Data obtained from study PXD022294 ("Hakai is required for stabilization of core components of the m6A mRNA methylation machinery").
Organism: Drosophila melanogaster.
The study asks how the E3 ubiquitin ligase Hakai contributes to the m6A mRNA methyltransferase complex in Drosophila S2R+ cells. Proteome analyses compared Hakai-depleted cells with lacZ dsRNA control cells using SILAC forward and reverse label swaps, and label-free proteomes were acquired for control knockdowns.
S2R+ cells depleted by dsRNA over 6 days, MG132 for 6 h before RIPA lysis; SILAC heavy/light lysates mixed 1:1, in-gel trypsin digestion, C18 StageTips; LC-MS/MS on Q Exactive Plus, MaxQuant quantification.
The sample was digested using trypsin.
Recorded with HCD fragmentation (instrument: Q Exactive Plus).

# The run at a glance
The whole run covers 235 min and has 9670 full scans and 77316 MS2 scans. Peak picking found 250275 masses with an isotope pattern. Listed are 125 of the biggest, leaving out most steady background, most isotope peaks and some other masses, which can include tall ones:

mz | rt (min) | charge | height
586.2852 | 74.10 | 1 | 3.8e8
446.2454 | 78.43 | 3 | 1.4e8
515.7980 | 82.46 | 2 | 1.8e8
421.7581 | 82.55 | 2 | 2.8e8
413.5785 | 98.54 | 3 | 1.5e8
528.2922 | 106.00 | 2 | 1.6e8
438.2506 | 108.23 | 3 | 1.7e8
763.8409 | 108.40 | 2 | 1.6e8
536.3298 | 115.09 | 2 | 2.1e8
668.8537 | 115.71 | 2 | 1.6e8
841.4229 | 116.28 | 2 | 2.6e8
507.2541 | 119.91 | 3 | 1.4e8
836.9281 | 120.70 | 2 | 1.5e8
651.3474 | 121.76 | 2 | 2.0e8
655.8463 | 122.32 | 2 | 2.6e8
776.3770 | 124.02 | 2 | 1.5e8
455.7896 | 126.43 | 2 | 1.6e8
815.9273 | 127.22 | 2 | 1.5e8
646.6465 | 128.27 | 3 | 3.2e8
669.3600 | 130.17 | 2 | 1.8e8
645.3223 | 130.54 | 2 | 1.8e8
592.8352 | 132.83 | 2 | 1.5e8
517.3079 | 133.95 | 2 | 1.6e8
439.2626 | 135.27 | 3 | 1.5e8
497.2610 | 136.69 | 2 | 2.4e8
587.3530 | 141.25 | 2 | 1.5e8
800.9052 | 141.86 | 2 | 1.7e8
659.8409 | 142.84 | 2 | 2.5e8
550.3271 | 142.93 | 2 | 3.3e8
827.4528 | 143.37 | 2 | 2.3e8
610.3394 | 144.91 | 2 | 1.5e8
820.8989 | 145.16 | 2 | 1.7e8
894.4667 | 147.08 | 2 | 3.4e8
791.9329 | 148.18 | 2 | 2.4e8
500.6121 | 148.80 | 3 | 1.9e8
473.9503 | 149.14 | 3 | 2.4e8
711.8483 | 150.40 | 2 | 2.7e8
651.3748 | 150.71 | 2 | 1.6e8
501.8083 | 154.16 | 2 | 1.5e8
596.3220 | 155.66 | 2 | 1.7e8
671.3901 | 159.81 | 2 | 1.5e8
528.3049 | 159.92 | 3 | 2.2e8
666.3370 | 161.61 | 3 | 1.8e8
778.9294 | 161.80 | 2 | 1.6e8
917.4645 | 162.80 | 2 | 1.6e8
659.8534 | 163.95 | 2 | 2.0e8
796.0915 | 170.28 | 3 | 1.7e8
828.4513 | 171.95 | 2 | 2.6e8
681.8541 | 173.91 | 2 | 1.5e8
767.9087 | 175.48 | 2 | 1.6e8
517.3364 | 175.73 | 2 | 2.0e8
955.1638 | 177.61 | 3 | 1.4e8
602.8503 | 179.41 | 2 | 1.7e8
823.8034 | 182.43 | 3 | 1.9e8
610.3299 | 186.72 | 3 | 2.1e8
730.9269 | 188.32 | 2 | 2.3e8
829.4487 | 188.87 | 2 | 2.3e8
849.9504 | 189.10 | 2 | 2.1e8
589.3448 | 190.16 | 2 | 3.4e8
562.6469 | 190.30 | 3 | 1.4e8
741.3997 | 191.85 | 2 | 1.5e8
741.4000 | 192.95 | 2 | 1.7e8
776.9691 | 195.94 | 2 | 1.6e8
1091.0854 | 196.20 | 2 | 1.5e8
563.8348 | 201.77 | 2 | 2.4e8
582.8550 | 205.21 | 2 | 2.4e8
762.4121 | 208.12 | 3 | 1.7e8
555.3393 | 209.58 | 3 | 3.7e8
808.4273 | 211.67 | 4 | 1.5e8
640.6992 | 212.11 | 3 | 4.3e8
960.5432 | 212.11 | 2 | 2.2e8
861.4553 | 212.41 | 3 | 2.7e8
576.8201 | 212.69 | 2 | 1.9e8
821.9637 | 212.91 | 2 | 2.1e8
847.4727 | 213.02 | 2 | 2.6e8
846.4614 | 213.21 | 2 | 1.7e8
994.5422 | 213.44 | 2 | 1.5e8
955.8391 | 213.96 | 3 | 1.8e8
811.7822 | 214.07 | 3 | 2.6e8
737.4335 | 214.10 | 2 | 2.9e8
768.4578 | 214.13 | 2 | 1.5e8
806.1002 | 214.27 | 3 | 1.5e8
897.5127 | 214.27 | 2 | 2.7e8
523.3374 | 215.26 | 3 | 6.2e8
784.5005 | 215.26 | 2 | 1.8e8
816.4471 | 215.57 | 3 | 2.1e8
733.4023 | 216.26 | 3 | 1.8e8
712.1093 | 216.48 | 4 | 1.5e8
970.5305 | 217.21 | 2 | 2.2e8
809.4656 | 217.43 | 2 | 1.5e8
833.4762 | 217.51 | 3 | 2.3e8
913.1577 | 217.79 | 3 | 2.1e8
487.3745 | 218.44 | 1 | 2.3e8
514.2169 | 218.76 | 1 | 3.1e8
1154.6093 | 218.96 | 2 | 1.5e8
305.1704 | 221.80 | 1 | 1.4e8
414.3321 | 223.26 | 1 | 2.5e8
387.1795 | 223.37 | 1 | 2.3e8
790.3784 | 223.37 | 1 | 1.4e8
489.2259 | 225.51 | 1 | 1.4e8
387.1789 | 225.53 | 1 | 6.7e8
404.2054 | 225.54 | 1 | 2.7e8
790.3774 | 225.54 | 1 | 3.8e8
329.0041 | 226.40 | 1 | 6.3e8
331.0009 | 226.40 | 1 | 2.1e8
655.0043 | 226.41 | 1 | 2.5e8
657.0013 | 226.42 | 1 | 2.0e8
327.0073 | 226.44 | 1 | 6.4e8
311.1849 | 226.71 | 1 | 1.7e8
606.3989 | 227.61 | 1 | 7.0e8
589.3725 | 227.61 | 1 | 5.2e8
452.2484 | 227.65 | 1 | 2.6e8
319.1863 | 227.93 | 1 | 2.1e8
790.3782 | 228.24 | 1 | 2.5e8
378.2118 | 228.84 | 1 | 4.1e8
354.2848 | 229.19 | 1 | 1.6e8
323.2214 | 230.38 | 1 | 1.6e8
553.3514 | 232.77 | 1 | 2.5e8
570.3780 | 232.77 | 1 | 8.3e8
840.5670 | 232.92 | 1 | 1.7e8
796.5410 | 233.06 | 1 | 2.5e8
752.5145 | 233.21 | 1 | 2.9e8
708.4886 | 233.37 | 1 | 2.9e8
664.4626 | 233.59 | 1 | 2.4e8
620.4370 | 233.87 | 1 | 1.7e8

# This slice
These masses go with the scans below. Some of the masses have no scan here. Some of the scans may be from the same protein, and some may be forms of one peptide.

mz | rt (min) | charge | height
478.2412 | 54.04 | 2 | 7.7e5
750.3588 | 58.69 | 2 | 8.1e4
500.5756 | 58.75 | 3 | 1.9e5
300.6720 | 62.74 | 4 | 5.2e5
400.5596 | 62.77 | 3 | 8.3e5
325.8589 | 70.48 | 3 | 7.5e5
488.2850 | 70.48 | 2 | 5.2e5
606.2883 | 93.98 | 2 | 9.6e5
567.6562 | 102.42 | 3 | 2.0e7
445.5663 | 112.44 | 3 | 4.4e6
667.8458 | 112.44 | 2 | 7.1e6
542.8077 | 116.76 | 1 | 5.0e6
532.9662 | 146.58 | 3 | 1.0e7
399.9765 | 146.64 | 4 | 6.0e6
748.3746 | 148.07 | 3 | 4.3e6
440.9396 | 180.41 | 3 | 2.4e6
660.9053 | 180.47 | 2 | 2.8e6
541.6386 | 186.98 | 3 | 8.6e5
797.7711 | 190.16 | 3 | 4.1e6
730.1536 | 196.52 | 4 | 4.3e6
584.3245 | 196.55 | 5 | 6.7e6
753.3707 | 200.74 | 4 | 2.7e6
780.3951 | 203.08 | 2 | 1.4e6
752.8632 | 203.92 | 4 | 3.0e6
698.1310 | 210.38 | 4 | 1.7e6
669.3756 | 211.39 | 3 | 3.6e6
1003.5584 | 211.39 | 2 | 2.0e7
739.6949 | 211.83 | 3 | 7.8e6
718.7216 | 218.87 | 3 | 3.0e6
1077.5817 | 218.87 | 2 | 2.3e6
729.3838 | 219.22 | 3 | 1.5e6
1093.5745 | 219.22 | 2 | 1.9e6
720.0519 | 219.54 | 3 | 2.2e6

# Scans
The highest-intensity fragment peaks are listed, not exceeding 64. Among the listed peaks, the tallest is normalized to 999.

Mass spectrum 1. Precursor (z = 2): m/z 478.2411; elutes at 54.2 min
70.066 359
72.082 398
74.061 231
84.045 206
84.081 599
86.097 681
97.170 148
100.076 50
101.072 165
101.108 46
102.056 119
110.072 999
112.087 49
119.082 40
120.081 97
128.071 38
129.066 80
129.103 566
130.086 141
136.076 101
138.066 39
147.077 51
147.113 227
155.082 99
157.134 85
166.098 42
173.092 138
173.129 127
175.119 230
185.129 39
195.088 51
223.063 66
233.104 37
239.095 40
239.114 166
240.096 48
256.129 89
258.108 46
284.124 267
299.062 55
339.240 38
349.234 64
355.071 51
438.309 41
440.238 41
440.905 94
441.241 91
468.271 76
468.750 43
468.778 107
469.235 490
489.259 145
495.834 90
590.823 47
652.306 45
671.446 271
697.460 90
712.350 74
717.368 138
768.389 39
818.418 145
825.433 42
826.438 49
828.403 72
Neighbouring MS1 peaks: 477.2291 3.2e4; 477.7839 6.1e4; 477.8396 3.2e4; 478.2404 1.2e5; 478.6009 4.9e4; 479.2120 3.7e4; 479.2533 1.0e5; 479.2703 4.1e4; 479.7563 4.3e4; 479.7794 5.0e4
Fragment annotation: 74.06 -> imm. T; 84.05 -> imm. Q-NH3; 86.10 -> imm. L/I; 101.07 -> imm. Q; 110.07 -> imm. H; 112.09 -> imm. R-NH3; 175.12 -> y(1); 239.11 -> b(2); 469.24 -> precursor-H2O++; 489.26 -> y(3); 717.37 -> y(5); 818.42 -> y(6)
Candidate: HTLDWQR
Conf.: likely
Next best: HTIDWQR (unlikely)
These differ only by I and L, which have the same mass.

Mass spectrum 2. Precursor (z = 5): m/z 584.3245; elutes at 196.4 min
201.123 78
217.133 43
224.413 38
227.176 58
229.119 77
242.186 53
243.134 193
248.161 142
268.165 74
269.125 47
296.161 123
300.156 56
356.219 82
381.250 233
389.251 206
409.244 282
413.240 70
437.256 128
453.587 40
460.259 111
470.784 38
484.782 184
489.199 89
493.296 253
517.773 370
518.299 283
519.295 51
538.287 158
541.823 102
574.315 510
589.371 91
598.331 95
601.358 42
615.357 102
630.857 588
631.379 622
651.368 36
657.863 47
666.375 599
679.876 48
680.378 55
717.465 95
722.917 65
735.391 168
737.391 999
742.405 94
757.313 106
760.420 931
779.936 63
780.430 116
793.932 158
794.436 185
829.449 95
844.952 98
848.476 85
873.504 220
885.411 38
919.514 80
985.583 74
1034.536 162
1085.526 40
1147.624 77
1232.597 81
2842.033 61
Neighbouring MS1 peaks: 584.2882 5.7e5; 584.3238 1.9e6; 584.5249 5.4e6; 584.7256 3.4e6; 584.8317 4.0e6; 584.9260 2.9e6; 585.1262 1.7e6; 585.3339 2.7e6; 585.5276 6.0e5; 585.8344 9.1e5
Fragment annotation: 201.12 -> int(SL); 227.18 -> int(LI); 229.12 -> int(DI); 242.19 -> b(2); 248.16 -> y(2); 269.13 -> int(PGN); 300.16 -> int(DIA); 389.25 -> b(3); 413.24 -> int(DIAL); 453.59 -> b(12)+++; 460.26 -> y(8)++; 484.78 -> b(9)-NH3++; 489.20 -> int(PFED); 493.30 -> b(9)++; 517.77 -> y(9)++; 541.82 -> b(10)++; 574.32 -> y(10)++; 589.37 -> b(5); 598.33 -> y(5); 615.36 -> b(11)++; 630.86 -> y(11)++; 657.86 -> y(12)-NH3++; 666.38 -> y(12)++; 679.88 -> b(12)++; 680.38 -> b(12)++ M+1; 717.47 -> b(6); 722.92 -> y(13)++; 735.39 -> y(6); 737.39 -> b(13)++; 780.43 -> y(14)++; 793.93 -> b(14)++; 794.44 -> b(14)++ M+1; 829.45 -> b(15)++; 844.95 -> y(15)++; 848.48 -> y(7); 919.51 -> y(8); 985.58 -> b(9); 1034.54 -> y(9); 1147.62 -> y(10)
Candidate: KLFSLKPGNPFEDIALIDALHNHVTK
Conf.: confident

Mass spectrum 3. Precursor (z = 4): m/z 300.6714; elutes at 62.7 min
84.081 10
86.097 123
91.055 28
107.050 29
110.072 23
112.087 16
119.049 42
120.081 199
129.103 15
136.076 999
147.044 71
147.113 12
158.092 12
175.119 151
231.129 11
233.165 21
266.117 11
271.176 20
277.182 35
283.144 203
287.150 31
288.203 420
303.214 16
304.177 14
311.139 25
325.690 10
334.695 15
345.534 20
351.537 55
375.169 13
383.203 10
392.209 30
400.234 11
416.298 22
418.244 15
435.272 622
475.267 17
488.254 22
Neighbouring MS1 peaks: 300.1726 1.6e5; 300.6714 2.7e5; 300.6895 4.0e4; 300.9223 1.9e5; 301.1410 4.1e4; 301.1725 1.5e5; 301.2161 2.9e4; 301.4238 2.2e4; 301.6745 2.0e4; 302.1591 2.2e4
Fragment annotation: 84.08 -> imm. K-NH3; 86.10 -> imm. L/I; 110.07 -> imm. H; 112.09 -> imm. R-NH3; 120.08 -> imm. F; 158.09 -> y(1)-NH3; 175.12 -> y(1); 277.18 -> y(4)++; 287.15 -> b(2)-NH3; 303.21 -> y(2); 304.18 -> b(2); 325.69 -> y(5)-H2O++; 334.70 -> y(5)++; 351.54 -> y(8)+++; 383.20 -> y(6)-H2O++; 392.21 -> y(6)++; 400.23 -> b(3)-NH3; 416.30 -> y(3)
Candidate: FRIDDHLKR
Conf.: confident

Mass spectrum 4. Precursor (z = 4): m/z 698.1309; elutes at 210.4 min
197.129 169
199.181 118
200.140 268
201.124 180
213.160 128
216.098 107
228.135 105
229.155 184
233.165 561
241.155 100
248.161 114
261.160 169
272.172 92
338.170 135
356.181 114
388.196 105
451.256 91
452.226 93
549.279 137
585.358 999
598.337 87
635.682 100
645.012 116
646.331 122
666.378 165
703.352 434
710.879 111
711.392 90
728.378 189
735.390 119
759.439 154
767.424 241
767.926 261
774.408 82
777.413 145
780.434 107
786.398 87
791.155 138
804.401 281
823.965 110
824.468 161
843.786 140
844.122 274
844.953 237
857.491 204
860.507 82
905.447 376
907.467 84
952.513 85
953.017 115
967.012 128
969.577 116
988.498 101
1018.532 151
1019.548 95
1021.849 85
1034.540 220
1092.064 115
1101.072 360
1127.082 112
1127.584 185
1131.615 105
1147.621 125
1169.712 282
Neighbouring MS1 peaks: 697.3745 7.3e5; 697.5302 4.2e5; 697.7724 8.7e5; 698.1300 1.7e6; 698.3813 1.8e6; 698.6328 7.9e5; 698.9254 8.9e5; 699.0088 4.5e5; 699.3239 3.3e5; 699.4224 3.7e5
Relative to scan 2, this peptide measures about 128.09 Da lighter. The peaks in common include that scan's y(2), y(5), y(6), y(9), y(10), y(12)++, y(14)++ and y(15)++. Shifted by that mass: that scan's b(3) to 261.16 (b(2) here), b(9) to 857.49 (b(8) here).
Fragment annotation: 233.17 -> a(2); 248.16 -> y(2); 261.16 -> b(2); 451.26 -> y(8)-H2O++; 452.23 -> int(NHVT); 598.34 -> y(5); 645.01 -> y(17)+++; 666.38 -> y(12)++; 735.39 -> y(6); 780.43 -> y(14)++; 843.79 -> y(23)+++; 844.12 -> y(23)+++ M+1; 844.95 -> y(15)++; 857.49 -> b(8); 967.01 -> y(17)++; 1019.55 -> b(19)-NH3++; 1034.54 -> y(9); 1092.06 -> y(20)-H2O++; 1101.07 -> y(20)++; 1147.62 -> y(10)
Candidate: LFSLKPGNPFEDIALIDALHNHVTK
Conf.: probable

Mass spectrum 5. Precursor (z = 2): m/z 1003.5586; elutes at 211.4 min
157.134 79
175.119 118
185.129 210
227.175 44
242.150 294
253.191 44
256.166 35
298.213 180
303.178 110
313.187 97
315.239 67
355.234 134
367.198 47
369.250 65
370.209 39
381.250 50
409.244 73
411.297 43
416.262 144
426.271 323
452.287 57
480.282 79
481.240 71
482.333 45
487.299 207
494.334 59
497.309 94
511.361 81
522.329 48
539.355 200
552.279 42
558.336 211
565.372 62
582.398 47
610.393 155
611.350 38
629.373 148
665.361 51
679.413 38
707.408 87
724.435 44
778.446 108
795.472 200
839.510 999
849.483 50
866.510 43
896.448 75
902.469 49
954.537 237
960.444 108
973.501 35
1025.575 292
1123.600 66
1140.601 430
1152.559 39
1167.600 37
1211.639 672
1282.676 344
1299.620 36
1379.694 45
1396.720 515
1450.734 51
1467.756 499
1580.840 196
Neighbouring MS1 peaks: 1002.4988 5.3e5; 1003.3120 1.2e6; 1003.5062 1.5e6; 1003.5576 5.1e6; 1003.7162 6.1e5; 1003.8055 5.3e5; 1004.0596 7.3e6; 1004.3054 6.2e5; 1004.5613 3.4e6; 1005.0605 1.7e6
Fragment annotation: 157.13 -> a(2); 175.12 -> y(1); 185.13 -> b(2); 227.18 -> int(LL); 242.15 -> int(LQ); 256.17 -> int(LAA); 298.21 -> b(3); 303.18 -> y(2); 313.19 -> int(QLA); 355.23 -> int(LLQ); 370.21 -> int(LANA); 409.24 -> b(4)-NH3; 416.26 -> y(3); 426.27 -> b(4); 487.30 -> y(4); 511.36 -> a(5); 522.33 -> b(5)-NH3; 539.36 -> b(5); 558.34 -> y(5); 582.40 -> a(6); 610.39 -> b(6); 629.37 -> y(6); 707.41 -> b(7)-NH3; 724.44 -> b(7); 778.45 -> b(8)-NH3; 795.47 -> b(8); 839.51 -> y(8); 849.48 -> b(9)-NH3; 866.51 -> b(9); 954.54 -> y(9); 1025.58 -> y(10); 1140.60 -> y(11); 1167.60 -> b(12); 1211.64 -> y(12); 1282.68 -> y(13); 1379.69 -> y(14)-NH3; 1396.72 -> y(14); 1450.73 -> y(15)-NH3; 1467.76 -> y(15); 1580.84 -> y(16)
Candidate: ALLQLANAADADPLAAALQR
Conf.: confident

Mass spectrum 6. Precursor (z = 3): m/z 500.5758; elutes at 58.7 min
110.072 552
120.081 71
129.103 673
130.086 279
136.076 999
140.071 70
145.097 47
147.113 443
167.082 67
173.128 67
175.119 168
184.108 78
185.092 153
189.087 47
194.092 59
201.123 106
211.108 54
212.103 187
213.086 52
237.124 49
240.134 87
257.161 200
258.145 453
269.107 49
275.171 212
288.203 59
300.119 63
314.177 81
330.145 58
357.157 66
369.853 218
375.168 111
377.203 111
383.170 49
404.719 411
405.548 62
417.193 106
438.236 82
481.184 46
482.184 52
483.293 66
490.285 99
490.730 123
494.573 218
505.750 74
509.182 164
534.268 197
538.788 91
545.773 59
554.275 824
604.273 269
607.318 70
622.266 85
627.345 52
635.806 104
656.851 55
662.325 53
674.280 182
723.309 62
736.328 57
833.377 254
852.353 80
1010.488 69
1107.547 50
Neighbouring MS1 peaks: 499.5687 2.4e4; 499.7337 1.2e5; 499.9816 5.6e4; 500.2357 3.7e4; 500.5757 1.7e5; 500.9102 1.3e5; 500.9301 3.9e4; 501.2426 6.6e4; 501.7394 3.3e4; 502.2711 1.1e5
Fragment annotation: 129.10 -> y(1)-H2O; 130.09 -> y(1)-NH3; 136.08 -> imm. Y; 147.11 -> y(1); 167.08 -> int(PS-H2O); 185.09 -> int(PS); 212.10 -> b(2)-H2O; 213.09 -> b(2)-NH3; 257.16 -> y(2)-H2O; 258.15 -> y(2)-NH3; 275.17 -> y(2); 300.12 -> int(PSD); 369.85 -> y(9)+++; 375.17 -> b(3)-H2O; 404.72 -> y(6)++; 494.57 -> precursor-H2O+++; 505.75 -> y(8)++; 534.27 -> int(DYRV); 554.28 -> y(9)++; 604.27 -> b(10)-H2O++; 635.81 -> y(10)++; 674.28 -> b(6)-H2O; 1010.49 -> y(8); 1107.55 -> y(9)
Candidate: QTYPSDYRVDQK
Conf.: confident

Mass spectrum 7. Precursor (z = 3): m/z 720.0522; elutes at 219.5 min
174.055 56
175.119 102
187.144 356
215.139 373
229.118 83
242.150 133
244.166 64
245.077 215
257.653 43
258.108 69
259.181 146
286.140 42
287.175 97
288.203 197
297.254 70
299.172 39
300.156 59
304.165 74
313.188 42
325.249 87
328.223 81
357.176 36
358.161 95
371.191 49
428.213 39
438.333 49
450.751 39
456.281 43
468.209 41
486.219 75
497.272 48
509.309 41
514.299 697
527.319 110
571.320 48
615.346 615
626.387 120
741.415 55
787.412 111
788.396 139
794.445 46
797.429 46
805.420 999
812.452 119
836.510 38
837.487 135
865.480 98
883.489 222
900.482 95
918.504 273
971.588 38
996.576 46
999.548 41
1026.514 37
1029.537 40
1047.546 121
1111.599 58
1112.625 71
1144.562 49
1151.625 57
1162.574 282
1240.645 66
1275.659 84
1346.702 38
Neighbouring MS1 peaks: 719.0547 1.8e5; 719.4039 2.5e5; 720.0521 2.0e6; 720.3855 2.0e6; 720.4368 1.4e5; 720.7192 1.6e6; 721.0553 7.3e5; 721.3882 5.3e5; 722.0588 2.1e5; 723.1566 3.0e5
Fragment annotation: 175.12 -> y(1); 187.14 -> a(2); 215.14 -> b(2); 229.12 -> int(LD); 242.15 -> int(LQ); 245.08 -> int(DE); 257.65 -> y(4)++; 258.11 -> int(DAA); 286.14 -> int(AVD); 288.20 -> y(2); 299.17 -> y(5)-H2O++; 300.16 -> int(ALD); 304.17 -> int(IW[Trp->Kynurenin]); 313.19 -> int(LQA); 328.22 -> b(3); 357.18 -> int(AVDA); 358.16 -> int(LDE); 371.19 -> int(DAAL); 450.75 -> y(7)-H2O++; 456.28 -> b(4); 497.27 -> y(4)-NH3; 509.31 -> b(5)-H2O; 514.30 -> y(4); 527.32 -> b(5); 615.35 -> y(5); 626.39 -> b(6); 741.42 -> b(7); 787.41 -> y(6)-H2O; 788.40 -> y(6)-NH3; 794.45 -> b(8)-H2O; 805.42 -> y(6); 812.45 -> b(8); 865.48 -> b(9)-H2O; 883.49 -> b(9); 918.50 -> y(7); 996.58 -> b(10); 1029.54 -> y(8)-H2O; 1047.55 -> y(8); 1111.60 -> b(11); 1144.56 -> y(9)-H2O; 1162.57 -> y(9); 1240.65 -> b(12); 1275.66 -> y(10); 1346.70 -> y(11)
Candidate: TLLQAVDAALDEIW[Trp->Kynurenin]TPELR
Conf.: probable

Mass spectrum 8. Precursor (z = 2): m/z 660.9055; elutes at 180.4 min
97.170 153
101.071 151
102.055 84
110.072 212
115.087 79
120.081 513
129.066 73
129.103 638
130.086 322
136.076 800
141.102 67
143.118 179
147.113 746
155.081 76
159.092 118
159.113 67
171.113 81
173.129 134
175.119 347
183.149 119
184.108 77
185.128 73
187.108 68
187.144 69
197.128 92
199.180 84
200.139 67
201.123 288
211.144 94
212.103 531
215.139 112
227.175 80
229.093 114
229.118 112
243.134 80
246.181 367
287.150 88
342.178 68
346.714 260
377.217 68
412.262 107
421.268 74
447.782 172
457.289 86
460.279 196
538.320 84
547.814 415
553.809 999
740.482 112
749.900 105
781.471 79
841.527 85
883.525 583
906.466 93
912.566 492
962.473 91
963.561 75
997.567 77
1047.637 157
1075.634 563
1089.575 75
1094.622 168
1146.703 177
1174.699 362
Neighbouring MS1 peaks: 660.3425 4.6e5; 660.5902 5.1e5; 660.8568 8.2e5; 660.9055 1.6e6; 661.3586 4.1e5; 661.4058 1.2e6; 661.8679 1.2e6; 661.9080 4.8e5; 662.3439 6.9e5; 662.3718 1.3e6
Fragment annotation: 120.08 -> imm. F; 129.10 -> y(1)-H2O; 130.09 -> y(1)-NH3; 136.08 -> imm. Y; 147.11 -> y(1); 246.18 -> y(2); 287.15 -> b(2)-NH3; 412.26 -> b(7)-H2O++; 421.27 -> b(7)++; 447.78 -> b(8)-H2O++; 538.32 -> b(9)++; 740.48 -> b(6); 841.53 -> b(7); 912.57 -> b(8); 1047.64 -> a(9); 1075.63 -> b(9); 1146.70 -> a(10); 1174.70 -> b(10)
Candidate: FRLPLITAYVK
Conf.: confident

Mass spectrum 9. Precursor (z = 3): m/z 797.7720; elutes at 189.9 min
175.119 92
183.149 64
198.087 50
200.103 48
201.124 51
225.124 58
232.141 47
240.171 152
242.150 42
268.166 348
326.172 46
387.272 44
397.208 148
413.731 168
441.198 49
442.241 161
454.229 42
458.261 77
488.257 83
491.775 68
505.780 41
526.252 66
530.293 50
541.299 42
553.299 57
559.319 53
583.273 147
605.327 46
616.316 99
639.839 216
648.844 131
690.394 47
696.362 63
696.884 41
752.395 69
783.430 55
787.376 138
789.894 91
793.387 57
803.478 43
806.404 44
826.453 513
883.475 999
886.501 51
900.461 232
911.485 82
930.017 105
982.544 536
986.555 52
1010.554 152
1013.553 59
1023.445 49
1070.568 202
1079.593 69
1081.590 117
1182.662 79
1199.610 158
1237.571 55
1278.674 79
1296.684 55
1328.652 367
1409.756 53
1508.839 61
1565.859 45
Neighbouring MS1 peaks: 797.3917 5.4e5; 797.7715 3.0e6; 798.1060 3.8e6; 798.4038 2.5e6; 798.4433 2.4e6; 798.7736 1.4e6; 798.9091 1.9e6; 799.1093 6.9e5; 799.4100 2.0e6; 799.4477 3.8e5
Fragment annotation: 175.12 -> y(1); 200.10 -> int(AQ); 201.12 -> int(LS); 232.14 -> y(2); 242.15 -> int(LQ); 268.17 -> int(GPL); 326.17 -> int(PLD); 413.73 -> y(7)++; 442.24 -> y(8)++; 454.23 -> int(PLDQ); 458.26 -> b(4); 488.26 -> y(4); 491.78 -> y(9)++; 505.78 -> b(9)++; 541.30 -> b(10)++; 553.30 -> int(PLDQV); 605.33 -> b(11)++; 616.32 -> y(5); 639.84 -> b(12)-H2O++; 648.84 -> b(12)++; 783.43 -> b(7); 826.45 -> y(7); 883.48 -> y(8); 911.49 -> b(8); 982.54 -> y(9); 1010.55 -> b(9); 1081.59 -> b(10); 1182.66 -> y(11); 1278.67 -> b(12)-H2O; 1296.68 -> b(12); 1409.76 -> b(13); 1508.84 -> b(14); 1565.86 -> b(15)
Candidate: KLSEPLDQVAQSLVGPLQQQGR
Conf.: confident

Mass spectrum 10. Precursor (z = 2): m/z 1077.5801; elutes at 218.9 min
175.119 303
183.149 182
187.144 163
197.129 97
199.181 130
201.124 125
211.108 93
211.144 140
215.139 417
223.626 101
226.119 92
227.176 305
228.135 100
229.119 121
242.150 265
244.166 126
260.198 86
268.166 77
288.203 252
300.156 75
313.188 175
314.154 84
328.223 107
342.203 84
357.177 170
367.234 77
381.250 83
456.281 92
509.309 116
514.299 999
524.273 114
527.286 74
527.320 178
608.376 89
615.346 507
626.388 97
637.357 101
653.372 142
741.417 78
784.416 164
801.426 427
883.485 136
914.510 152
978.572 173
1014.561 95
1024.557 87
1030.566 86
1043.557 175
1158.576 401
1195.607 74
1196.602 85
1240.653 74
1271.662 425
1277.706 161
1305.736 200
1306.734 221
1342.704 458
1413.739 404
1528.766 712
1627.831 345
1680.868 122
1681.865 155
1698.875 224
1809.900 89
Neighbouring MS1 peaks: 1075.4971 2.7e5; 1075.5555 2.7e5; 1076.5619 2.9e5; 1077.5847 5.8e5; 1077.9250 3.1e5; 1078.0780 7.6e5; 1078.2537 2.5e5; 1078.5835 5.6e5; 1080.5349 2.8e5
Against scan 7, this peptide measures about 3.99 Da lighter. The peaks in common include scan 7's b(6), b(7), b(9), b(12), y(1), y(2), y(4) and y(5). Shifted by that mass: that scan's y(6) to 801.43, y(7) to 914.51, y(8) to 1043.56, y(9) to 1158.58, y(10) to 1271.66.
Fragment annotation: 175.12 -> y(1); 187.14 -> a(2); 197.13 -> b(2)-H2O; 199.18 -> int(LL-CO); 201.12 -> int(LD-CO); 215.14 -> b(2); 227.18 -> int(LL); 229.12 -> int(LD); 242.15 -> int(LQ); 288.20 -> y(2); 300.16 -> int(ALD); 313.19 -> int(LQA); 328.22 -> b(3); 357.18 -> int(AVDA); 456.28 -> b(4); 509.31 -> b(5)-H2O; 514.30 -> y(4); 527.32 -> b(5); 608.38 -> b(6)-H2O; 615.35 -> y(5); 626.39 -> b(6); 741.42 -> b(7); 801.43 -> y(6); 883.49 -> b(9); 914.51 -> y(7); 978.57 -> b(10)-H2O; 1043.56 -> y(8); 1158.58 -> y(9); 1240.65 -> b(12); 1271.66 -> y(10); 1342.70 -> y(11); 1413.74 -> y(12); 1528.77 -> y(13); 1627.83 -> y(14); 1680.87 -> y(15)-H2O; 1681.87 -> y(15)-H2O M+1; 1698.88 -> y(15); 1809.90 -> y(16)-NH3
Candidate: TLLQAVDAALDEIWTPELR
Conf.: confident

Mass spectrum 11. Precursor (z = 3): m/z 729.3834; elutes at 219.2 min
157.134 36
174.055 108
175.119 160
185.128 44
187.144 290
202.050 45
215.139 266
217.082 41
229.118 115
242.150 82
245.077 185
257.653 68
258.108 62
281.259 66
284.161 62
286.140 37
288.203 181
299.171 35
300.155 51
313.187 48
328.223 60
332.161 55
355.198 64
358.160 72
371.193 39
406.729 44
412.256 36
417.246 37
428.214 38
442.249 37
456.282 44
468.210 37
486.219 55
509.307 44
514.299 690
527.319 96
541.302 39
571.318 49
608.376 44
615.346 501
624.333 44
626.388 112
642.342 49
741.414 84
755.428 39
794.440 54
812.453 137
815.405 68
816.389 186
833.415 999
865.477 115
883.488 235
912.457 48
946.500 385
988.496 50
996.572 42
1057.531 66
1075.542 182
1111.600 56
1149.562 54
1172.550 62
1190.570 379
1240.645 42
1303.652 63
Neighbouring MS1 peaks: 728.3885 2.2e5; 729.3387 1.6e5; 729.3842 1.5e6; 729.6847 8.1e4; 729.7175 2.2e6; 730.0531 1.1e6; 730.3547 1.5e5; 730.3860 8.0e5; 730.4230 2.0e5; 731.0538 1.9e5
Compared with scan 10, this peptide measures about 31.98 Da heavier. Recurring here: scan 10's b(6), b(7), b(9), b(12), y(1), y(2), y(4) and y(5). Shifted by that mass: scan 10's y(6) to 833.42, y(7) to 946.50, y(8) to 1075.54, y(9) to 1190.57, y(10) to 1303.65.
Fragment annotation: 157.13 -> int(AL-CO); 175.12 -> y(1); 185.13 -> int(AL); 187.14 -> a(2); 215.14 -> b(2); 217.08 -> int(DE-CO); 229.12 -> int(LD); 242.15 -> int(LQ); 245.08 -> int(DE); 257.65 -> y(4)++; 258.11 -> int(DAA); 286.14 -> int(AVD); 288.20 -> y(2); 299.17 -> y(5)-H2O++; 300.16 -> int(ALD); 313.19 -> int(LQA); 328.22 -> b(3); 332.16 -> int(IW[Dioxidation]); 358.16 -> int(LDE); 371.19 -> int(DAAL); 412.26 -> int(LQAV); 417.25 -> y(3); 456.28 -> b(4); 509.31 -> b(5)-H2O; 514.30 -> y(4); 527.32 -> b(5); 608.38 -> b(6)-H2O; 615.35 -> y(5); 626.39 -> b(6); 741.41 -> b(7); 794.44 -> b(8)-H2O; 812.45 -> b(8); 815.41 -> y(6)-H2O; 816.39 -> y(6)-NH3; 833.42 -> y(6); 865.48 -> b(9)-H2O; 883.49 -> b(9); 946.50 -> y(7); 996.57 -> b(10); 1057.53 -> y(8)-H2O; 1075.54 -> y(8); 1111.60 -> b(11); 1172.55 -> y(9)-H2O; 1190.57 -> y(9); 1240.65 -> b(12); 1303.65 -> y(10)
Candidate: TLLQAVDAALDEIW[Dioxidation]TPELR
Conf.: probable

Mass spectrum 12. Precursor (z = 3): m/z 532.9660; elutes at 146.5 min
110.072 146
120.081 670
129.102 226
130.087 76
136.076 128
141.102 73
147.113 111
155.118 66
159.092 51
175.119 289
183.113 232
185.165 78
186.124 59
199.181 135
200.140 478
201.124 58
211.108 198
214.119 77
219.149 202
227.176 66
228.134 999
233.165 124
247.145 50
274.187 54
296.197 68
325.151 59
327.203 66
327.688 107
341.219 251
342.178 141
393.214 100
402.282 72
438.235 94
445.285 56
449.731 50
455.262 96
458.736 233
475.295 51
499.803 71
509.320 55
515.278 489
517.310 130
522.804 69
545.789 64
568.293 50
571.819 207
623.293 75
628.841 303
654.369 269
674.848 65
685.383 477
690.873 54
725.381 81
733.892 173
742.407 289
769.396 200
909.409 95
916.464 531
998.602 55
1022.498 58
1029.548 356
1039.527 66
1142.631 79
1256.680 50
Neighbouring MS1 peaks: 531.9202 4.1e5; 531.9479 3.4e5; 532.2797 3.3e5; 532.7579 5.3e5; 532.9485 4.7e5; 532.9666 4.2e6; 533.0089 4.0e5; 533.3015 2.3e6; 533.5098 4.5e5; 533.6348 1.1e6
Fragment annotation: 110.07 -> imm. H; 120.08 -> imm. F; 175.12 -> y(1); 199.18 -> int(II-CO); 200.14 -> a(2); 211.11 -> b(2)-NH3; 227.18 -> int(II); 228.13 -> b(2); 327.69 -> y(5)++; 341.22 -> b(3); 342.18 -> int(NLN); 402.28 -> y(3); 438.24 -> b(4)-NH3; 449.73 -> y(7)-H2O++; 455.26 -> b(4); 458.74 -> y(7)++; 515.28 -> y(8)++; 517.31 -> y(4); 571.82 -> y(9)++; 628.84 -> y(10)++; 654.37 -> y(5); 685.38 -> y(11)++; 733.89 -> y(12)-NH3++; 742.41 -> y(12)++; 769.40 -> y(6); 916.46 -> y(7); 1029.55 -> y(8); 1142.63 -> y(9); 1256.68 -> y(10)
Candidate: INLNIIFDHDVKR
Conf.: confident

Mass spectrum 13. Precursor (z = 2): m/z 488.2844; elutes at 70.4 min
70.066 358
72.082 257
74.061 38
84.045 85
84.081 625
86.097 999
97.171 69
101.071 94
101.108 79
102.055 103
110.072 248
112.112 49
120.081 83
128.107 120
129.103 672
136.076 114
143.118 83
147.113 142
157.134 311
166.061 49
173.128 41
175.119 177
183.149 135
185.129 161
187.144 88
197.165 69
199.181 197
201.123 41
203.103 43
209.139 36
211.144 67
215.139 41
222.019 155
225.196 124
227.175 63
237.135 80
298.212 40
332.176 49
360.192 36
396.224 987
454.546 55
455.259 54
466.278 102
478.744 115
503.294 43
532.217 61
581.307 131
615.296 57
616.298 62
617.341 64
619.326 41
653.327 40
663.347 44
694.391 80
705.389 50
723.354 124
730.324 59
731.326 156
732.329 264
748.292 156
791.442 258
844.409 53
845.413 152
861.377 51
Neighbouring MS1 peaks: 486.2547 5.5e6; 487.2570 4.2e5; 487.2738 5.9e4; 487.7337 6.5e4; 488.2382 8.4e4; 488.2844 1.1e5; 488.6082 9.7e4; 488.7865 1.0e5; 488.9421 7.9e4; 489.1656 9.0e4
Fragment annotation: 70.07 -> imm. P; 84.08 -> imm. K-NH3; 86.10 -> imm. L/I; 101.11 -> imm. K; 129.10 -> y(1)-H2O; 136.08 -> imm. Y; 147.11 -> y(1); 157.13 -> a(2); 185.13 -> b(2); 396.22 -> y(6)++; 466.28 -> y(3); 581.31 -> y(4); 694.39 -> y(5); 791.44 -> y(6)
Candidate: ALPIDYRK
Conf.: probable

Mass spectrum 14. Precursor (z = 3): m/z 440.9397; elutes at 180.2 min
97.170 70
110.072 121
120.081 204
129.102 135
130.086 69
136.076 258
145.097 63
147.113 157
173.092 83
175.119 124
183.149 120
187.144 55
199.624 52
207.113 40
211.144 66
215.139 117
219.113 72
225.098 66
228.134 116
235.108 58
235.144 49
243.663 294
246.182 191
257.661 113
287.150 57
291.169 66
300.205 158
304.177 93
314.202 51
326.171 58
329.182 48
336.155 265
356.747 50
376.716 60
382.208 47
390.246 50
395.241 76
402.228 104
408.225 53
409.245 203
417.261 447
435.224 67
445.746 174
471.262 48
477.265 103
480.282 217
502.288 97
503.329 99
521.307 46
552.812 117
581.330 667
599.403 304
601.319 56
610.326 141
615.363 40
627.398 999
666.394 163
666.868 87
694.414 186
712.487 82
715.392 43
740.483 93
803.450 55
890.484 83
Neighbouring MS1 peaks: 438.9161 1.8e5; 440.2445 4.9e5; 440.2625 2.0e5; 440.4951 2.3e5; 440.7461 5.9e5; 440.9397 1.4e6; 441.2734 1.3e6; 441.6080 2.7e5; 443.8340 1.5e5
The same neutral mass as scan 8, at another charge and at about the same time. The peaks in common include that scan's b(6), y(1) and y(2).
Fragment annotation: 120.08 -> imm. F; 129.10 -> y(1)-H2O; 130.09 -> y(1)-NH3; 136.08 -> imm. Y; 145.10 -> int(TA-CO); 147.11 -> y(1); 173.09 -> int(TA); 183.15 -> int(LP-CO); 187.14 -> int(IT-CO); 207.11 -> int(AY-CO); 211.14 -> int(LP); 215.14 -> int(IT); 235.11 -> int(AY); 246.18 -> y(2); 257.66 -> b(4)++; 287.15 -> b(2)-NH3; 291.17 -> y(5)++; 304.18 -> b(2); 314.20 -> b(5)++; 336.16 -> int(TAY); 409.25 -> y(3); 417.26 -> b(3); 435.22 -> int(TAYV); 480.28 -> y(4); 581.33 -> y(5); 599.40 -> a(5); 627.40 -> b(5); 694.41 -> y(6); 712.49 -> a(6); 740.48 -> b(6)
Candidate: FRLPLITAYVK
Conf.: confident
Probably co-isolated: LNTPLDTLSHYLSKR (4+), giving 175.12 -> y(1); 228.13 -> b(2); 329.18 -> b(3); 390.25 -> y(3); 503.33 -> y(4); 666.39 -> y(5); 803.45 -> y(6); 890.48 -> y(7)

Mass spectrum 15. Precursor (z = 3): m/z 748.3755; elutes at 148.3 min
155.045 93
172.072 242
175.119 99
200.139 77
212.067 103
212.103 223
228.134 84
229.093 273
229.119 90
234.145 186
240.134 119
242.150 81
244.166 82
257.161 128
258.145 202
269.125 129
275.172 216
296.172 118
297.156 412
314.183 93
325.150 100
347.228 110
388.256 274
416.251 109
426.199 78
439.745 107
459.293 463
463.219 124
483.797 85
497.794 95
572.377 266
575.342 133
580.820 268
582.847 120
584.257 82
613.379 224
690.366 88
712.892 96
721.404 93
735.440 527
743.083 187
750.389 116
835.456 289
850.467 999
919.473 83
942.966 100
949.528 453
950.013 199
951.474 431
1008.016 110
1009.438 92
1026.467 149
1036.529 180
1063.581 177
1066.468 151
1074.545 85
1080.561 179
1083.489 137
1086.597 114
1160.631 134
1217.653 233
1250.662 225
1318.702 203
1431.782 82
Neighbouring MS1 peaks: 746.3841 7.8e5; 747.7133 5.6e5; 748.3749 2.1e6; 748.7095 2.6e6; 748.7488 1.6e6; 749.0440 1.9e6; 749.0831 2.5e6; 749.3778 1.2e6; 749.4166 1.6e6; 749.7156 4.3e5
Fragment annotation: 155.05 -> b(2)-NH3; 172.07 -> b(2); 212.07 -> b(3)-NH3; 212.10 -> int(PN); 229.09 -> b(3); 242.15 -> int(LQ); 257.16 -> y(2)-H2O; 258.15 -> y(2)-NH3; 269.13 -> int(GPN); 275.17 -> y(2); 325.15 -> b(4)-NH3; 388.26 -> y(3); 426.20 -> int(PNVD); 459.29 -> y(4); 463.22 -> b(9)++; 572.38 -> y(5); 580.82 -> y(10)++; 735.44 -> y(6); 850.47 -> y(7); 919.47 -> y(17)-CH4SO++; 942.97 -> y(17)-NH3++; 949.53 -> y(8); 951.47 -> y(17)++; 1008.02 -> y(18)++; 1009.44 -> b(10)-NH3; 1026.47 -> b(10); 1036.53 -> y(19)++; 1063.58 -> y(9); 1066.47 -> b(11)-NH3; 1083.49 -> b(11); 1160.63 -> y(10); 1217.65 -> y(11); 1318.70 -> y(12); 1431.78 -> y(13)
Candidate: GNGLM[Oxidation]ADHLTGPNVDYLALQK
Conf.: confident
Probably co-isolated: RGTIGKPGQVGINYLDLDLSK (3+), giving 234.15 -> y(2); 347.23 -> y(3); 575.34 -> y(5); 613.38 -> b(6); 690.37 -> y(6); 1080.56 -> y(9); 1250.66 -> y(11)

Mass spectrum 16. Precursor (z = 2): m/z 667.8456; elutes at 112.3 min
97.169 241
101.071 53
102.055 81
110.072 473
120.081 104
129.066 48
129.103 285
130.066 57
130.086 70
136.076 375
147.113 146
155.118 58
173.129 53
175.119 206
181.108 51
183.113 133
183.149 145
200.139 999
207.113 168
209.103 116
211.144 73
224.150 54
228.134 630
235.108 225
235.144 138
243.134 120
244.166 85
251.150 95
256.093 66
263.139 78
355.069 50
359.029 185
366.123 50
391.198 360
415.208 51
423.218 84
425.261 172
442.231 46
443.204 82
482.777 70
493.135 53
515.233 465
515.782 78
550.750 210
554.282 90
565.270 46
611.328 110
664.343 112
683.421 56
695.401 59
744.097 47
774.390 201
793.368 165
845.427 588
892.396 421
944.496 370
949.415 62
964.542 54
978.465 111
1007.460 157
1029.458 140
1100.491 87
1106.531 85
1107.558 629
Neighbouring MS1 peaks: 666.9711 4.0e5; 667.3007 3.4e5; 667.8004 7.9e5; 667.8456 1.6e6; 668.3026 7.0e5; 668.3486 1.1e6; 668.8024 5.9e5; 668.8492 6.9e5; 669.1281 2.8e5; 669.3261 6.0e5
Fragment annotation: 110.07 -> imm. H; 136.08 -> imm. Y; 175.12 -> y(1); 200.14 -> a(2); 207.11 -> int(AY-CO); 228.13 -> b(2); 235.11 -> int(AY); 235.14 -> int(YV-CO); 251.15 -> int(HL); 263.14 -> int(YV); 391.20 -> b(3); 423.22 -> y(7)++; 425.26 -> y(3); 554.28 -> y(9)++; 611.33 -> y(5); 774.39 -> y(6); 845.43 -> y(7); 944.50 -> y(8); 1107.56 -> y(9)
Candidate: NIYVAYADHLR
Conf.: confident

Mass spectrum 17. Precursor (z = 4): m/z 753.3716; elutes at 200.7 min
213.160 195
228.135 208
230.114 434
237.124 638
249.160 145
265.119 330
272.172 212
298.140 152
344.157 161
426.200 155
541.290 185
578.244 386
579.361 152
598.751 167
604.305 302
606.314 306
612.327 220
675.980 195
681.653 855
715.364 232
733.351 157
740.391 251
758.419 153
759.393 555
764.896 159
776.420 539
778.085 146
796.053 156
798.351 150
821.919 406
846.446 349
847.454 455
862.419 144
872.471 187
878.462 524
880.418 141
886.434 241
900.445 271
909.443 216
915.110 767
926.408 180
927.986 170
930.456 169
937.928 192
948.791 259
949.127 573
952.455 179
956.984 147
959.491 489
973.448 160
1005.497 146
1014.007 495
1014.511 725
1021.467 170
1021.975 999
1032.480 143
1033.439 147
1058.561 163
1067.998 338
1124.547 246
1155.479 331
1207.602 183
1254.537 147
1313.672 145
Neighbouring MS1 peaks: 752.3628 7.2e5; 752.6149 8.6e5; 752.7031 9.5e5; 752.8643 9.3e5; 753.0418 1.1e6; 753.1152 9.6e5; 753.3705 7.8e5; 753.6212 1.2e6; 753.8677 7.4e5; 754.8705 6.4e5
Fragment annotation: 237.12 -> a(2); 265.12 -> b(2); 579.36 -> y(4); 862.42 -> y(21)+++; 915.11 -> y(23)+++; 948.79 -> y(24)+++; 949.13 -> y(24)+++ M+1; 1032.48 -> y(16)++; 1068.00 -> y(17)++; 1124.55 -> y(18)++; 1313.67 -> y(10)
Candidate: YTSALSHLAAC[Nethylmaleimide]GEQHYEEALEYIRK picked at isotope +3
Conf.: likely

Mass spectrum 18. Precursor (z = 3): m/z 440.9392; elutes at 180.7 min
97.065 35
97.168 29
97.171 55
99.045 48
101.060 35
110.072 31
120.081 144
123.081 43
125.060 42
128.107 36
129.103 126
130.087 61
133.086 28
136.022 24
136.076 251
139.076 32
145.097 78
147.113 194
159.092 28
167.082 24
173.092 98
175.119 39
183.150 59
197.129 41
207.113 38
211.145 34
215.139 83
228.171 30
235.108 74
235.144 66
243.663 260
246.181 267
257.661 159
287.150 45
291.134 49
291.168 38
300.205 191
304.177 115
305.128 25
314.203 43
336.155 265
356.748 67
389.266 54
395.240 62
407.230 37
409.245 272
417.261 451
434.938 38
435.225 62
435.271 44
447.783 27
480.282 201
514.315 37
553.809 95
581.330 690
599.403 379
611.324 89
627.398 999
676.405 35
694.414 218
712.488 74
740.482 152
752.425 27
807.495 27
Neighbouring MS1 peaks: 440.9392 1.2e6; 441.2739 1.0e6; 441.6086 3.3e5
Same neutral mass as scan 8, in a different charge state and at about the same time. The peaks in common include scan 8's b(6), y(1) and y(2).
Fragment annotation: 120.08 -> imm. F; 129.10 -> y(1)-H2O; 130.09 -> y(1)-NH3; 136.08 -> imm. Y; 145.10 -> int(TA-CO); 147.11 -> y(1); 173.09 -> int(TA); 183.15 -> int(LP-CO); 197.13 -> int(IT-H2O); 207.11 -> int(AY-CO); 211.15 -> int(LP); 215.14 -> int(IT); 228.17 -> y(2)-H2O; 235.11 -> int(AY); 246.18 -> y(2); 257.66 -> b(4)++; 287.15 -> b(2)-NH3; 291.17 -> y(5)++; 304.18 -> b(2); 314.20 -> b(5)++; 336.16 -> int(TAY); 389.27 -> a(3); 409.25 -> y(3); 417.26 -> b(3); 434.94 -> precursor-H2O+++; 435.23 -> int(TAYV); 435.27 -> precursor-H2O+++ M+1; 447.78 -> b(8)-H2O++; 480.28 -> y(4); 514.32 -> b(4); 581.33 -> y(5); 599.40 -> a(5); 627.40 -> b(5); 676.41 -> y(6)-H2O; 694.41 -> y(6); 712.49 -> a(6); 740.48 -> b(6); 807.50 -> y(7)
Candidate: FRLPLITAYVK
Conf.: confident

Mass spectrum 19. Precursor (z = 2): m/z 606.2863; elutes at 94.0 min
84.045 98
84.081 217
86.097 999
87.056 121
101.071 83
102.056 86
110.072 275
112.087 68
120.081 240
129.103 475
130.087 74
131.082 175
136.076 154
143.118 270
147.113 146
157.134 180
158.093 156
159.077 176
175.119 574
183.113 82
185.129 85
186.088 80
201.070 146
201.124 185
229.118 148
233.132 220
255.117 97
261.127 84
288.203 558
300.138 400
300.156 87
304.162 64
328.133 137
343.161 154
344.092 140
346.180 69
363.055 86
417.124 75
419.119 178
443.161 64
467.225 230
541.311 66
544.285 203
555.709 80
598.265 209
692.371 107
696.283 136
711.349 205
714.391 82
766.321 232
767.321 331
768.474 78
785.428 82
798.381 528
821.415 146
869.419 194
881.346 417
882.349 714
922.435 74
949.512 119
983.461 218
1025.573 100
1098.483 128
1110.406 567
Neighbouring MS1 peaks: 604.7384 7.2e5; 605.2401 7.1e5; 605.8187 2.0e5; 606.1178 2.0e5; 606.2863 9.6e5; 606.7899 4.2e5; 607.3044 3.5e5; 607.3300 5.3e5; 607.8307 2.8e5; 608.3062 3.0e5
Fragment annotation: 84.05 -> imm. E-H2O; 86.10 -> imm. L/I; 87.06 -> imm. N; 102.06 -> imm. E; 112.09 -> imm. R-NH3; 136.08 -> imm. Y; 158.09 -> y(1)-NH3; 175.12 -> y(1); 201.12 -> a(2); 229.12 -> b(2); 304.16 -> y(2); 343.16 -> b(3); 467.23 -> y(3); 598.27 -> y(4); 711.35 -> y(5); 798.38 -> y(6); 869.42 -> y(7); 983.46 -> y(8); 1098.48 -> y(9)
Candidate: LDNASLMYER
Conf.: probable

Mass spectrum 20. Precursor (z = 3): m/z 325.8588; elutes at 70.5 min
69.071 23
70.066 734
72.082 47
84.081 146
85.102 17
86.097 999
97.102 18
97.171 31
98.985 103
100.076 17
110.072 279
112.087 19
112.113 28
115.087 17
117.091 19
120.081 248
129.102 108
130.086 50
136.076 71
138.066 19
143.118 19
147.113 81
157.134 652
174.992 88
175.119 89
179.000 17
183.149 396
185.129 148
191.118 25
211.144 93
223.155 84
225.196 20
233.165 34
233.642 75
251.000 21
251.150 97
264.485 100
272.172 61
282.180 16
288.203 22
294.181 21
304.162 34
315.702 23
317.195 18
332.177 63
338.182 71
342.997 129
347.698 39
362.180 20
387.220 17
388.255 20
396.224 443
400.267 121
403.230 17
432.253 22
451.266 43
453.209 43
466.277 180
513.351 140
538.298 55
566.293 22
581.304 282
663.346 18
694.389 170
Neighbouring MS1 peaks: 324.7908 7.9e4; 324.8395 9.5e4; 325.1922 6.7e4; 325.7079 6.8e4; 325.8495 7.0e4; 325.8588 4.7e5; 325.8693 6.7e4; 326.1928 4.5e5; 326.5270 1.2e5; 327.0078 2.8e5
Same neutral mass as scan 13, in a different charge state and at about the same time. Shared peaks include scan 13's b(2), y(1), y(3), y(4), y(5) and y(6)++.
Fragment annotation: 70.07 -> imm. P; 84.08 -> imm. K-NH3; 86.10 -> imm. L/I; 112.09 -> imm. R-NH3; 129.10 -> y(1)-H2O; 130.09 -> y(1)-NH3; 136.08 -> imm. Y; 147.11 -> y(1); 157.13 -> a(2); 183.15 -> int(LP-CO); 185.13 -> b(2); 211.14 -> int(LP); 233.64 -> y(3)++; 264.49 -> y(6)+++; 282.18 -> b(3); 347.70 -> y(5)++; 387.22 -> y(6)-H2O++; 396.22 -> y(6)++; 466.28 -> y(3); 581.30 -> y(4); 694.39 -> y(5)
Candidate: ALPIDYRK
Conf.: confident

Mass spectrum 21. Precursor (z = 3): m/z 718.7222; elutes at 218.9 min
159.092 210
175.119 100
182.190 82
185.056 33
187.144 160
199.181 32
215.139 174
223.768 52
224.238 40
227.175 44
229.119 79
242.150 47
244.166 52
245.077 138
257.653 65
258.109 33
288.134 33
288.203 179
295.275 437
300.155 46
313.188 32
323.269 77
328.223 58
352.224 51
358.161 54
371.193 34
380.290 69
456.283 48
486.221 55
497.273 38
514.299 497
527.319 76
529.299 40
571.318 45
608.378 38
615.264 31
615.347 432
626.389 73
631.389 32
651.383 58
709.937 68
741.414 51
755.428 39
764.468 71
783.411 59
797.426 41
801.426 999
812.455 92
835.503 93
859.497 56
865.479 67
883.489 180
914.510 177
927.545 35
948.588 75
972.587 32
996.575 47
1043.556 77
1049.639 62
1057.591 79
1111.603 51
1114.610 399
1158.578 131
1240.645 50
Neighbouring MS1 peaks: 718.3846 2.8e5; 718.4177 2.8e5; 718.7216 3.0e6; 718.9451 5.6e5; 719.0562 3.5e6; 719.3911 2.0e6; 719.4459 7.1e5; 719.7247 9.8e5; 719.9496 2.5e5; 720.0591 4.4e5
The same neutral mass as scan 10, at another charge and at about the same time. The peaks in common include that scan's y(1), y(2), y(4), y(5), y(6), y(7), y(8) and y(9).
Fragment annotation: 159.09 -> imm. W; 175.12 -> y(1); 187.14 -> a(2); 199.18 -> int(LL-CO); 215.14 -> b(2); 227.18 -> int(LL); 229.12 -> int(LD); 242.15 -> int(LQ); 245.08 -> int(DE); 257.65 -> y(4)++; 258.11 -> int(DAA); 288.13 -> int(WT); 288.20 -> y(2); 300.16 -> int(ALD); 313.19 -> int(LQA); 328.22 -> b(3); 358.16 -> int(LDE); 371.19 -> int(DAAL); 456.28 -> b(4); 497.27 -> y(4)-NH3; 514.30 -> y(4); 527.32 -> b(5); 608.38 -> b(6)-H2O; 615.35 -> y(5); 626.39 -> b(6); 741.41 -> b(7); 783.41 -> y(6)-H2O; 801.43 -> y(6); 812.46 -> b(8); 865.48 -> b(9)-H2O; 883.49 -> b(9); 914.51 -> y(7); 996.58 -> b(10); 1043.56 -> y(8); 1111.60 -> b(11); 1158.58 -> y(9); 1240.65 -> b(12)
Candidate: TLLQAVDAALDEIWTPELR
Conf.: confident

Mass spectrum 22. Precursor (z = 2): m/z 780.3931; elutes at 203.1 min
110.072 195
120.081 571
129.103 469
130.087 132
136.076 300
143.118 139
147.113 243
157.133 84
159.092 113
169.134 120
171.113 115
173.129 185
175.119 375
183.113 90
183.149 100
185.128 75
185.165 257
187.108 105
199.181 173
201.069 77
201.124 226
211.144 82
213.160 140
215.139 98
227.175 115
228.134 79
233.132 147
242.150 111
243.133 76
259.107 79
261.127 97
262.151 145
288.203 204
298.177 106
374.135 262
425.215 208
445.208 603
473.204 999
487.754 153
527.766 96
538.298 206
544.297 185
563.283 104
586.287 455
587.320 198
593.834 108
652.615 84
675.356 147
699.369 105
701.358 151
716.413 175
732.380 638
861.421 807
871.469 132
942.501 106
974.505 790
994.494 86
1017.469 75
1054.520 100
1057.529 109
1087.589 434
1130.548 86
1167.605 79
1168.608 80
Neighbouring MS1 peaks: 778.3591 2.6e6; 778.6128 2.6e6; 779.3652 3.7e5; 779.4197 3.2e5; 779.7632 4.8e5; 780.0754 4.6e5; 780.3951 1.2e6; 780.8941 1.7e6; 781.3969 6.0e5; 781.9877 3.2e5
Fragment annotation: 110.07 -> imm. H; 120.08 -> imm. F; 136.08 -> imm. Y; 175.12 -> y(1); 185.17 -> int(VL-CO); 199.18 -> int(LL-CO); 213.16 -> int(VL); 215.14 -> int(LE-CO); 227.18 -> int(LL); 243.13 -> int(LE); 259.11 -> b(2); 262.15 -> y(2); 374.14 -> b(3); 425.22 -> y(3); 445.21 -> a(4); 473.20 -> b(4); 487.75 -> y(8)++; 538.30 -> y(4); 544.30 -> y(9)++; 586.29 -> b(5); 593.83 -> y(10)++; 675.36 -> y(5); 699.37 -> b(6); 732.38 -> y(6); 861.42 -> y(7); 974.51 -> y(8); 1087.59 -> y(9)
Candidate: [Gln->pyro-Glu]-QFDVLLEGHLYSR
Conf.: confident

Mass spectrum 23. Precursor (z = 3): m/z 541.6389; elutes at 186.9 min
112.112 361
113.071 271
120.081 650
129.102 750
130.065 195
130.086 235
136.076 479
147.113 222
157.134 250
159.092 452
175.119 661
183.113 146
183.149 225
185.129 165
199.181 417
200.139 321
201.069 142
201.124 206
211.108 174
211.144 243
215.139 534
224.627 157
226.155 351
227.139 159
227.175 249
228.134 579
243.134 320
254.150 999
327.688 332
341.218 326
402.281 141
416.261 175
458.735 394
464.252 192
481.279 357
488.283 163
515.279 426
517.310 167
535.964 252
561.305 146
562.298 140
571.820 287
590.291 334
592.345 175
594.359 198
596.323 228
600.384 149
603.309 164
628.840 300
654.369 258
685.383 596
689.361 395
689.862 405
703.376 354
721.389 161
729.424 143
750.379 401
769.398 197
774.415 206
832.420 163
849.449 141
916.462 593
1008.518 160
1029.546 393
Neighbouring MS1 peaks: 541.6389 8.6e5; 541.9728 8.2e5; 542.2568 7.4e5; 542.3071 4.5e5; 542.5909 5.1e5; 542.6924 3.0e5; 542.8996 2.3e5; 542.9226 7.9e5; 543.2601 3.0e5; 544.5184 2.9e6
Against scan 12, this peptide measures about 26.02 Da heavier. Recurring here: that scan's y(6), y(7), y(7)++, y(8), y(8)++, y(9)++, y(10)++ and y(11)++. Shifted by that mass: scan 12's b(2) to 254.15, b(4) to 481.28.
Fragment annotation: 112.11 -> a(1); 120.08 -> imm. F; 175.12 -> y(1); 199.18 -> int(II-CO); 200.14 -> int(NL-CO); 226.16 -> a(2); 227.18 -> int(II); 228.13 -> int(NL); 254.15 -> b(2); 327.69 -> y(5)++; 341.22 -> int(LNI); 402.28 -> y(3); 458.74 -> y(7)++; 464.25 -> b(4)-NH3; 481.28 -> b(4); 488.28 -> int(NIIF); 515.28 -> y(8)++; 517.31 -> y(4); 535.96 -> precursor-NH3+++; 571.82 -> y(9)++; 594.36 -> b(5); 628.84 -> y(10)++; 654.37 -> y(5); 685.38 -> y(11)++; 769.40 -> y(6); 916.46 -> y(7); 1029.55 -> y(8)
Candidate: [Delta:H(2)C(2)]-INLNIIFDHDVKR
Conf.: probable

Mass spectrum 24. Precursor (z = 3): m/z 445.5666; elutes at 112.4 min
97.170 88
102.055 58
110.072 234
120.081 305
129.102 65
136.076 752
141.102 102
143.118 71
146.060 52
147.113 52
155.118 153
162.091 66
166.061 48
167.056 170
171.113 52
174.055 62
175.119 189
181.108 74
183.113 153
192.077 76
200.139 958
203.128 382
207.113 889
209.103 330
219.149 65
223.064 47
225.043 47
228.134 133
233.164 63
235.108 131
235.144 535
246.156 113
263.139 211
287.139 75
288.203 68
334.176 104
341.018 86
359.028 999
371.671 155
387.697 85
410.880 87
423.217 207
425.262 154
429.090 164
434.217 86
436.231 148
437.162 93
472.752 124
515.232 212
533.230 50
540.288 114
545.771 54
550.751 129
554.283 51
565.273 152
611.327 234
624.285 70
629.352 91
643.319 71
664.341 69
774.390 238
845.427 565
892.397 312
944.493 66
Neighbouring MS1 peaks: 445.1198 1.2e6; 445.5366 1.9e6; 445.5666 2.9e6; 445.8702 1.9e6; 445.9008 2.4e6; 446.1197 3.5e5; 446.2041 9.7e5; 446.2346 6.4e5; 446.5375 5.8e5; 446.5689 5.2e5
The same neutral mass as scan 16, in a different charge state and at about the same time. Shared peaks include scan 16's y(1), y(3), y(5), y(6), y(7), y(7)++, y(8) and y(9)++.
Fragment annotation: 110.07 -> imm. H; 136.08 -> imm. Y; 175.12 -> y(1); 200.14 -> a(2); 228.13 -> b(2); 288.20 -> y(2); 334.18 -> int(YVA); 387.70 -> y(6)++; 423.22 -> y(7)++; 425.26 -> y(3); 472.75 -> y(8)++; 540.29 -> y(4); 545.77 -> y(9)-NH3++; 554.28 -> y(9)++; 611.33 -> y(5); 774.39 -> y(6); 845.43 -> y(7); 944.49 -> y(8)
Candidate: NIYVAYADHLR
Conf.: confident

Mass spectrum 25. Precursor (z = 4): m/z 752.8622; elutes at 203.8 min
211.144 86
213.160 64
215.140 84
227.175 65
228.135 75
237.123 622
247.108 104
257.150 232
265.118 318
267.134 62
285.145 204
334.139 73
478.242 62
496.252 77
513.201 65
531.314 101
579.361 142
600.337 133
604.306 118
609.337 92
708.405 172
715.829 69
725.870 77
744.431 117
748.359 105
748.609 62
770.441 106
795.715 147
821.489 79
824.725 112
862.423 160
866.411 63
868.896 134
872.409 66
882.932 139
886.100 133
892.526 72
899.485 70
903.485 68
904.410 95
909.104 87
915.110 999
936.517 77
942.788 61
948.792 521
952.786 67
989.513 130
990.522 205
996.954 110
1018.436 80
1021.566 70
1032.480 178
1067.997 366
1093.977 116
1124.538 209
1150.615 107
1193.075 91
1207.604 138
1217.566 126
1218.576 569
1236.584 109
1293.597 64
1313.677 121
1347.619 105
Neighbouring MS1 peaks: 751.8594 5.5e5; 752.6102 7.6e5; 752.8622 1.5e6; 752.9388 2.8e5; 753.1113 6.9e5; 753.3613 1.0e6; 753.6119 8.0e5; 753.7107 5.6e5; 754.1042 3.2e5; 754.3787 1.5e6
Fragment annotation: 237.12 -> a(2); 247.11 -> b(2)-H2O; 265.12 -> b(2); 334.14 -> b(3)-H2O; 579.36 -> y(4); 708.41 -> y(5); 725.87 -> y(11)++; 748.36 -> precursor-NH3++++; 748.61 -> precursor-NH3++++ M+1; 795.72 -> y(19)+++; 821.49 -> y(6); 824.73 -> y(20)+++; 862.42 -> y(21)+++; 882.93 -> y(14)++; 886.10 -> y(22)+++; 892.53 -> y(7); 915.11 -> y(23)+++; 948.79 -> y(24)+++; 996.95 -> y(15)++; 1021.57 -> y(8); 1032.48 -> y(16)++; 1068.00 -> y(17)++; 1093.98 -> b(19)++; 1124.54 -> y(18)++; 1150.62 -> y(9); 1193.08 -> y(19)++; 1236.58 -> y(20)++; 1313.68 -> y(10)
Candidate: YTSALSHLAAC[Nethylmaleimide]GEQHYEEALEYIRK picked at isotope +1
Conf.: confident

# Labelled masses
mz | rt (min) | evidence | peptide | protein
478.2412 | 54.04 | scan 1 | HTLDWQR (I or L uncertain) | Elp1
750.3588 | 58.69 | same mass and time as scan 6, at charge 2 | QTYPSDYRVDQK | Elp1
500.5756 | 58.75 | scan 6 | QTYPSDYRVDQK | Elp1
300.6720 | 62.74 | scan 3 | FRIDDHLKR | Elp1
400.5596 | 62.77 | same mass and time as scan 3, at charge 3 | FRIDDHLKR | Elp1
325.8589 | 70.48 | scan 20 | ALPIDYRK | Elp1
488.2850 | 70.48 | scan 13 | ALPIDYRK | Elp1
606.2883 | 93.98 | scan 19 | LDNASLMYER | Elp1
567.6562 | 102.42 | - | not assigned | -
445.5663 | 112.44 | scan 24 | NIYVAYADHLR | Elp1
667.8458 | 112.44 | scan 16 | NIYVAYADHLR | Elp1
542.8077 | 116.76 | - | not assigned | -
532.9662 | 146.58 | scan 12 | INLNIIFDHDVKR | Elp1
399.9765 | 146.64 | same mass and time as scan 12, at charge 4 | INLNIIFDHDVKR | Elp1
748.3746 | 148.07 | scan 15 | GNGLM[Oxidation]ADHLTGPNVDYLALQK | Elp1
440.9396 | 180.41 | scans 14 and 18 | FRLPLITAYVK | Elp1
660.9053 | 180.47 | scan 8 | FRLPLITAYVK | Elp1
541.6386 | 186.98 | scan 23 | [Delta:H(2)C(2)]-INLNIIFDHDVKR | Elp1
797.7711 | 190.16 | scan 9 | KLSEPLDQVAQSLVGPLQQQGR | Elp1
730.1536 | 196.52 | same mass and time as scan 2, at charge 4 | KLFSLKPGNPFEDIALIDALHNHVTK | Elp1
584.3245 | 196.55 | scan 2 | KLFSLKPGNPFEDIALIDALHNHVTK | Elp1
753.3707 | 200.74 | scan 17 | YTSALSHLAAC[Nethylmaleimide]GEQHYEEALEYIRK picked at isotope +3 (uncertain) | Elp1, if the peptide is right
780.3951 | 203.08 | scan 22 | [Gln->pyro-Glu]-QFDVLLEGHLYSR | Elp1
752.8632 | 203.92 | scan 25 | YTSALSHLAAC[Nethylmaleimide]GEQHYEEALEYIRK picked at isotope +1 | Elp1
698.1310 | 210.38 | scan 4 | LFSLKPGNPFEDIALIDALHNHVTK | Elp1
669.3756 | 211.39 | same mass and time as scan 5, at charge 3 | ALLQLANAADADPLAAALQR | Elp1
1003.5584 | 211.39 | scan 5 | ALLQLANAADADPLAAALQR | Elp1
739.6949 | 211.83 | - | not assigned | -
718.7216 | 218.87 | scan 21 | TLLQAVDAALDEIWTPELR | Elp1
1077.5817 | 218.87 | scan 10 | TLLQAVDAALDEIWTPELR | Elp1
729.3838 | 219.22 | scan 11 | TLLQAVDAALDEIW[Dioxidation]TPELR | Elp1
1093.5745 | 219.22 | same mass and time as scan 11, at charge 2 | TLLQAVDAALDEIW[Dioxidation]TPELR | Elp1
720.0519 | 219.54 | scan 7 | TLLQAVDAALDEIW[Trp->Kynurenin]TPELR | Elp1

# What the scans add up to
- Scans 1, 2, 3, 4, 5, 6, 7, 8, 9, 10, 11, 12, 13, 14, 15, 16, 18, 19, 20, 21, 22, 23, 24 and 25: 16 peptides of Elongator complex protein 1 (Elp1, Q9VGK7). These scans cover residues 685-697, 741-752, 771-781, 855-896, 916-926, 931-940, 953-959, 966-987, 1005-1017, 1123-1148, 1162-1181 and 1185-1224 of its 1252 residues. Scan 17 may belong here too.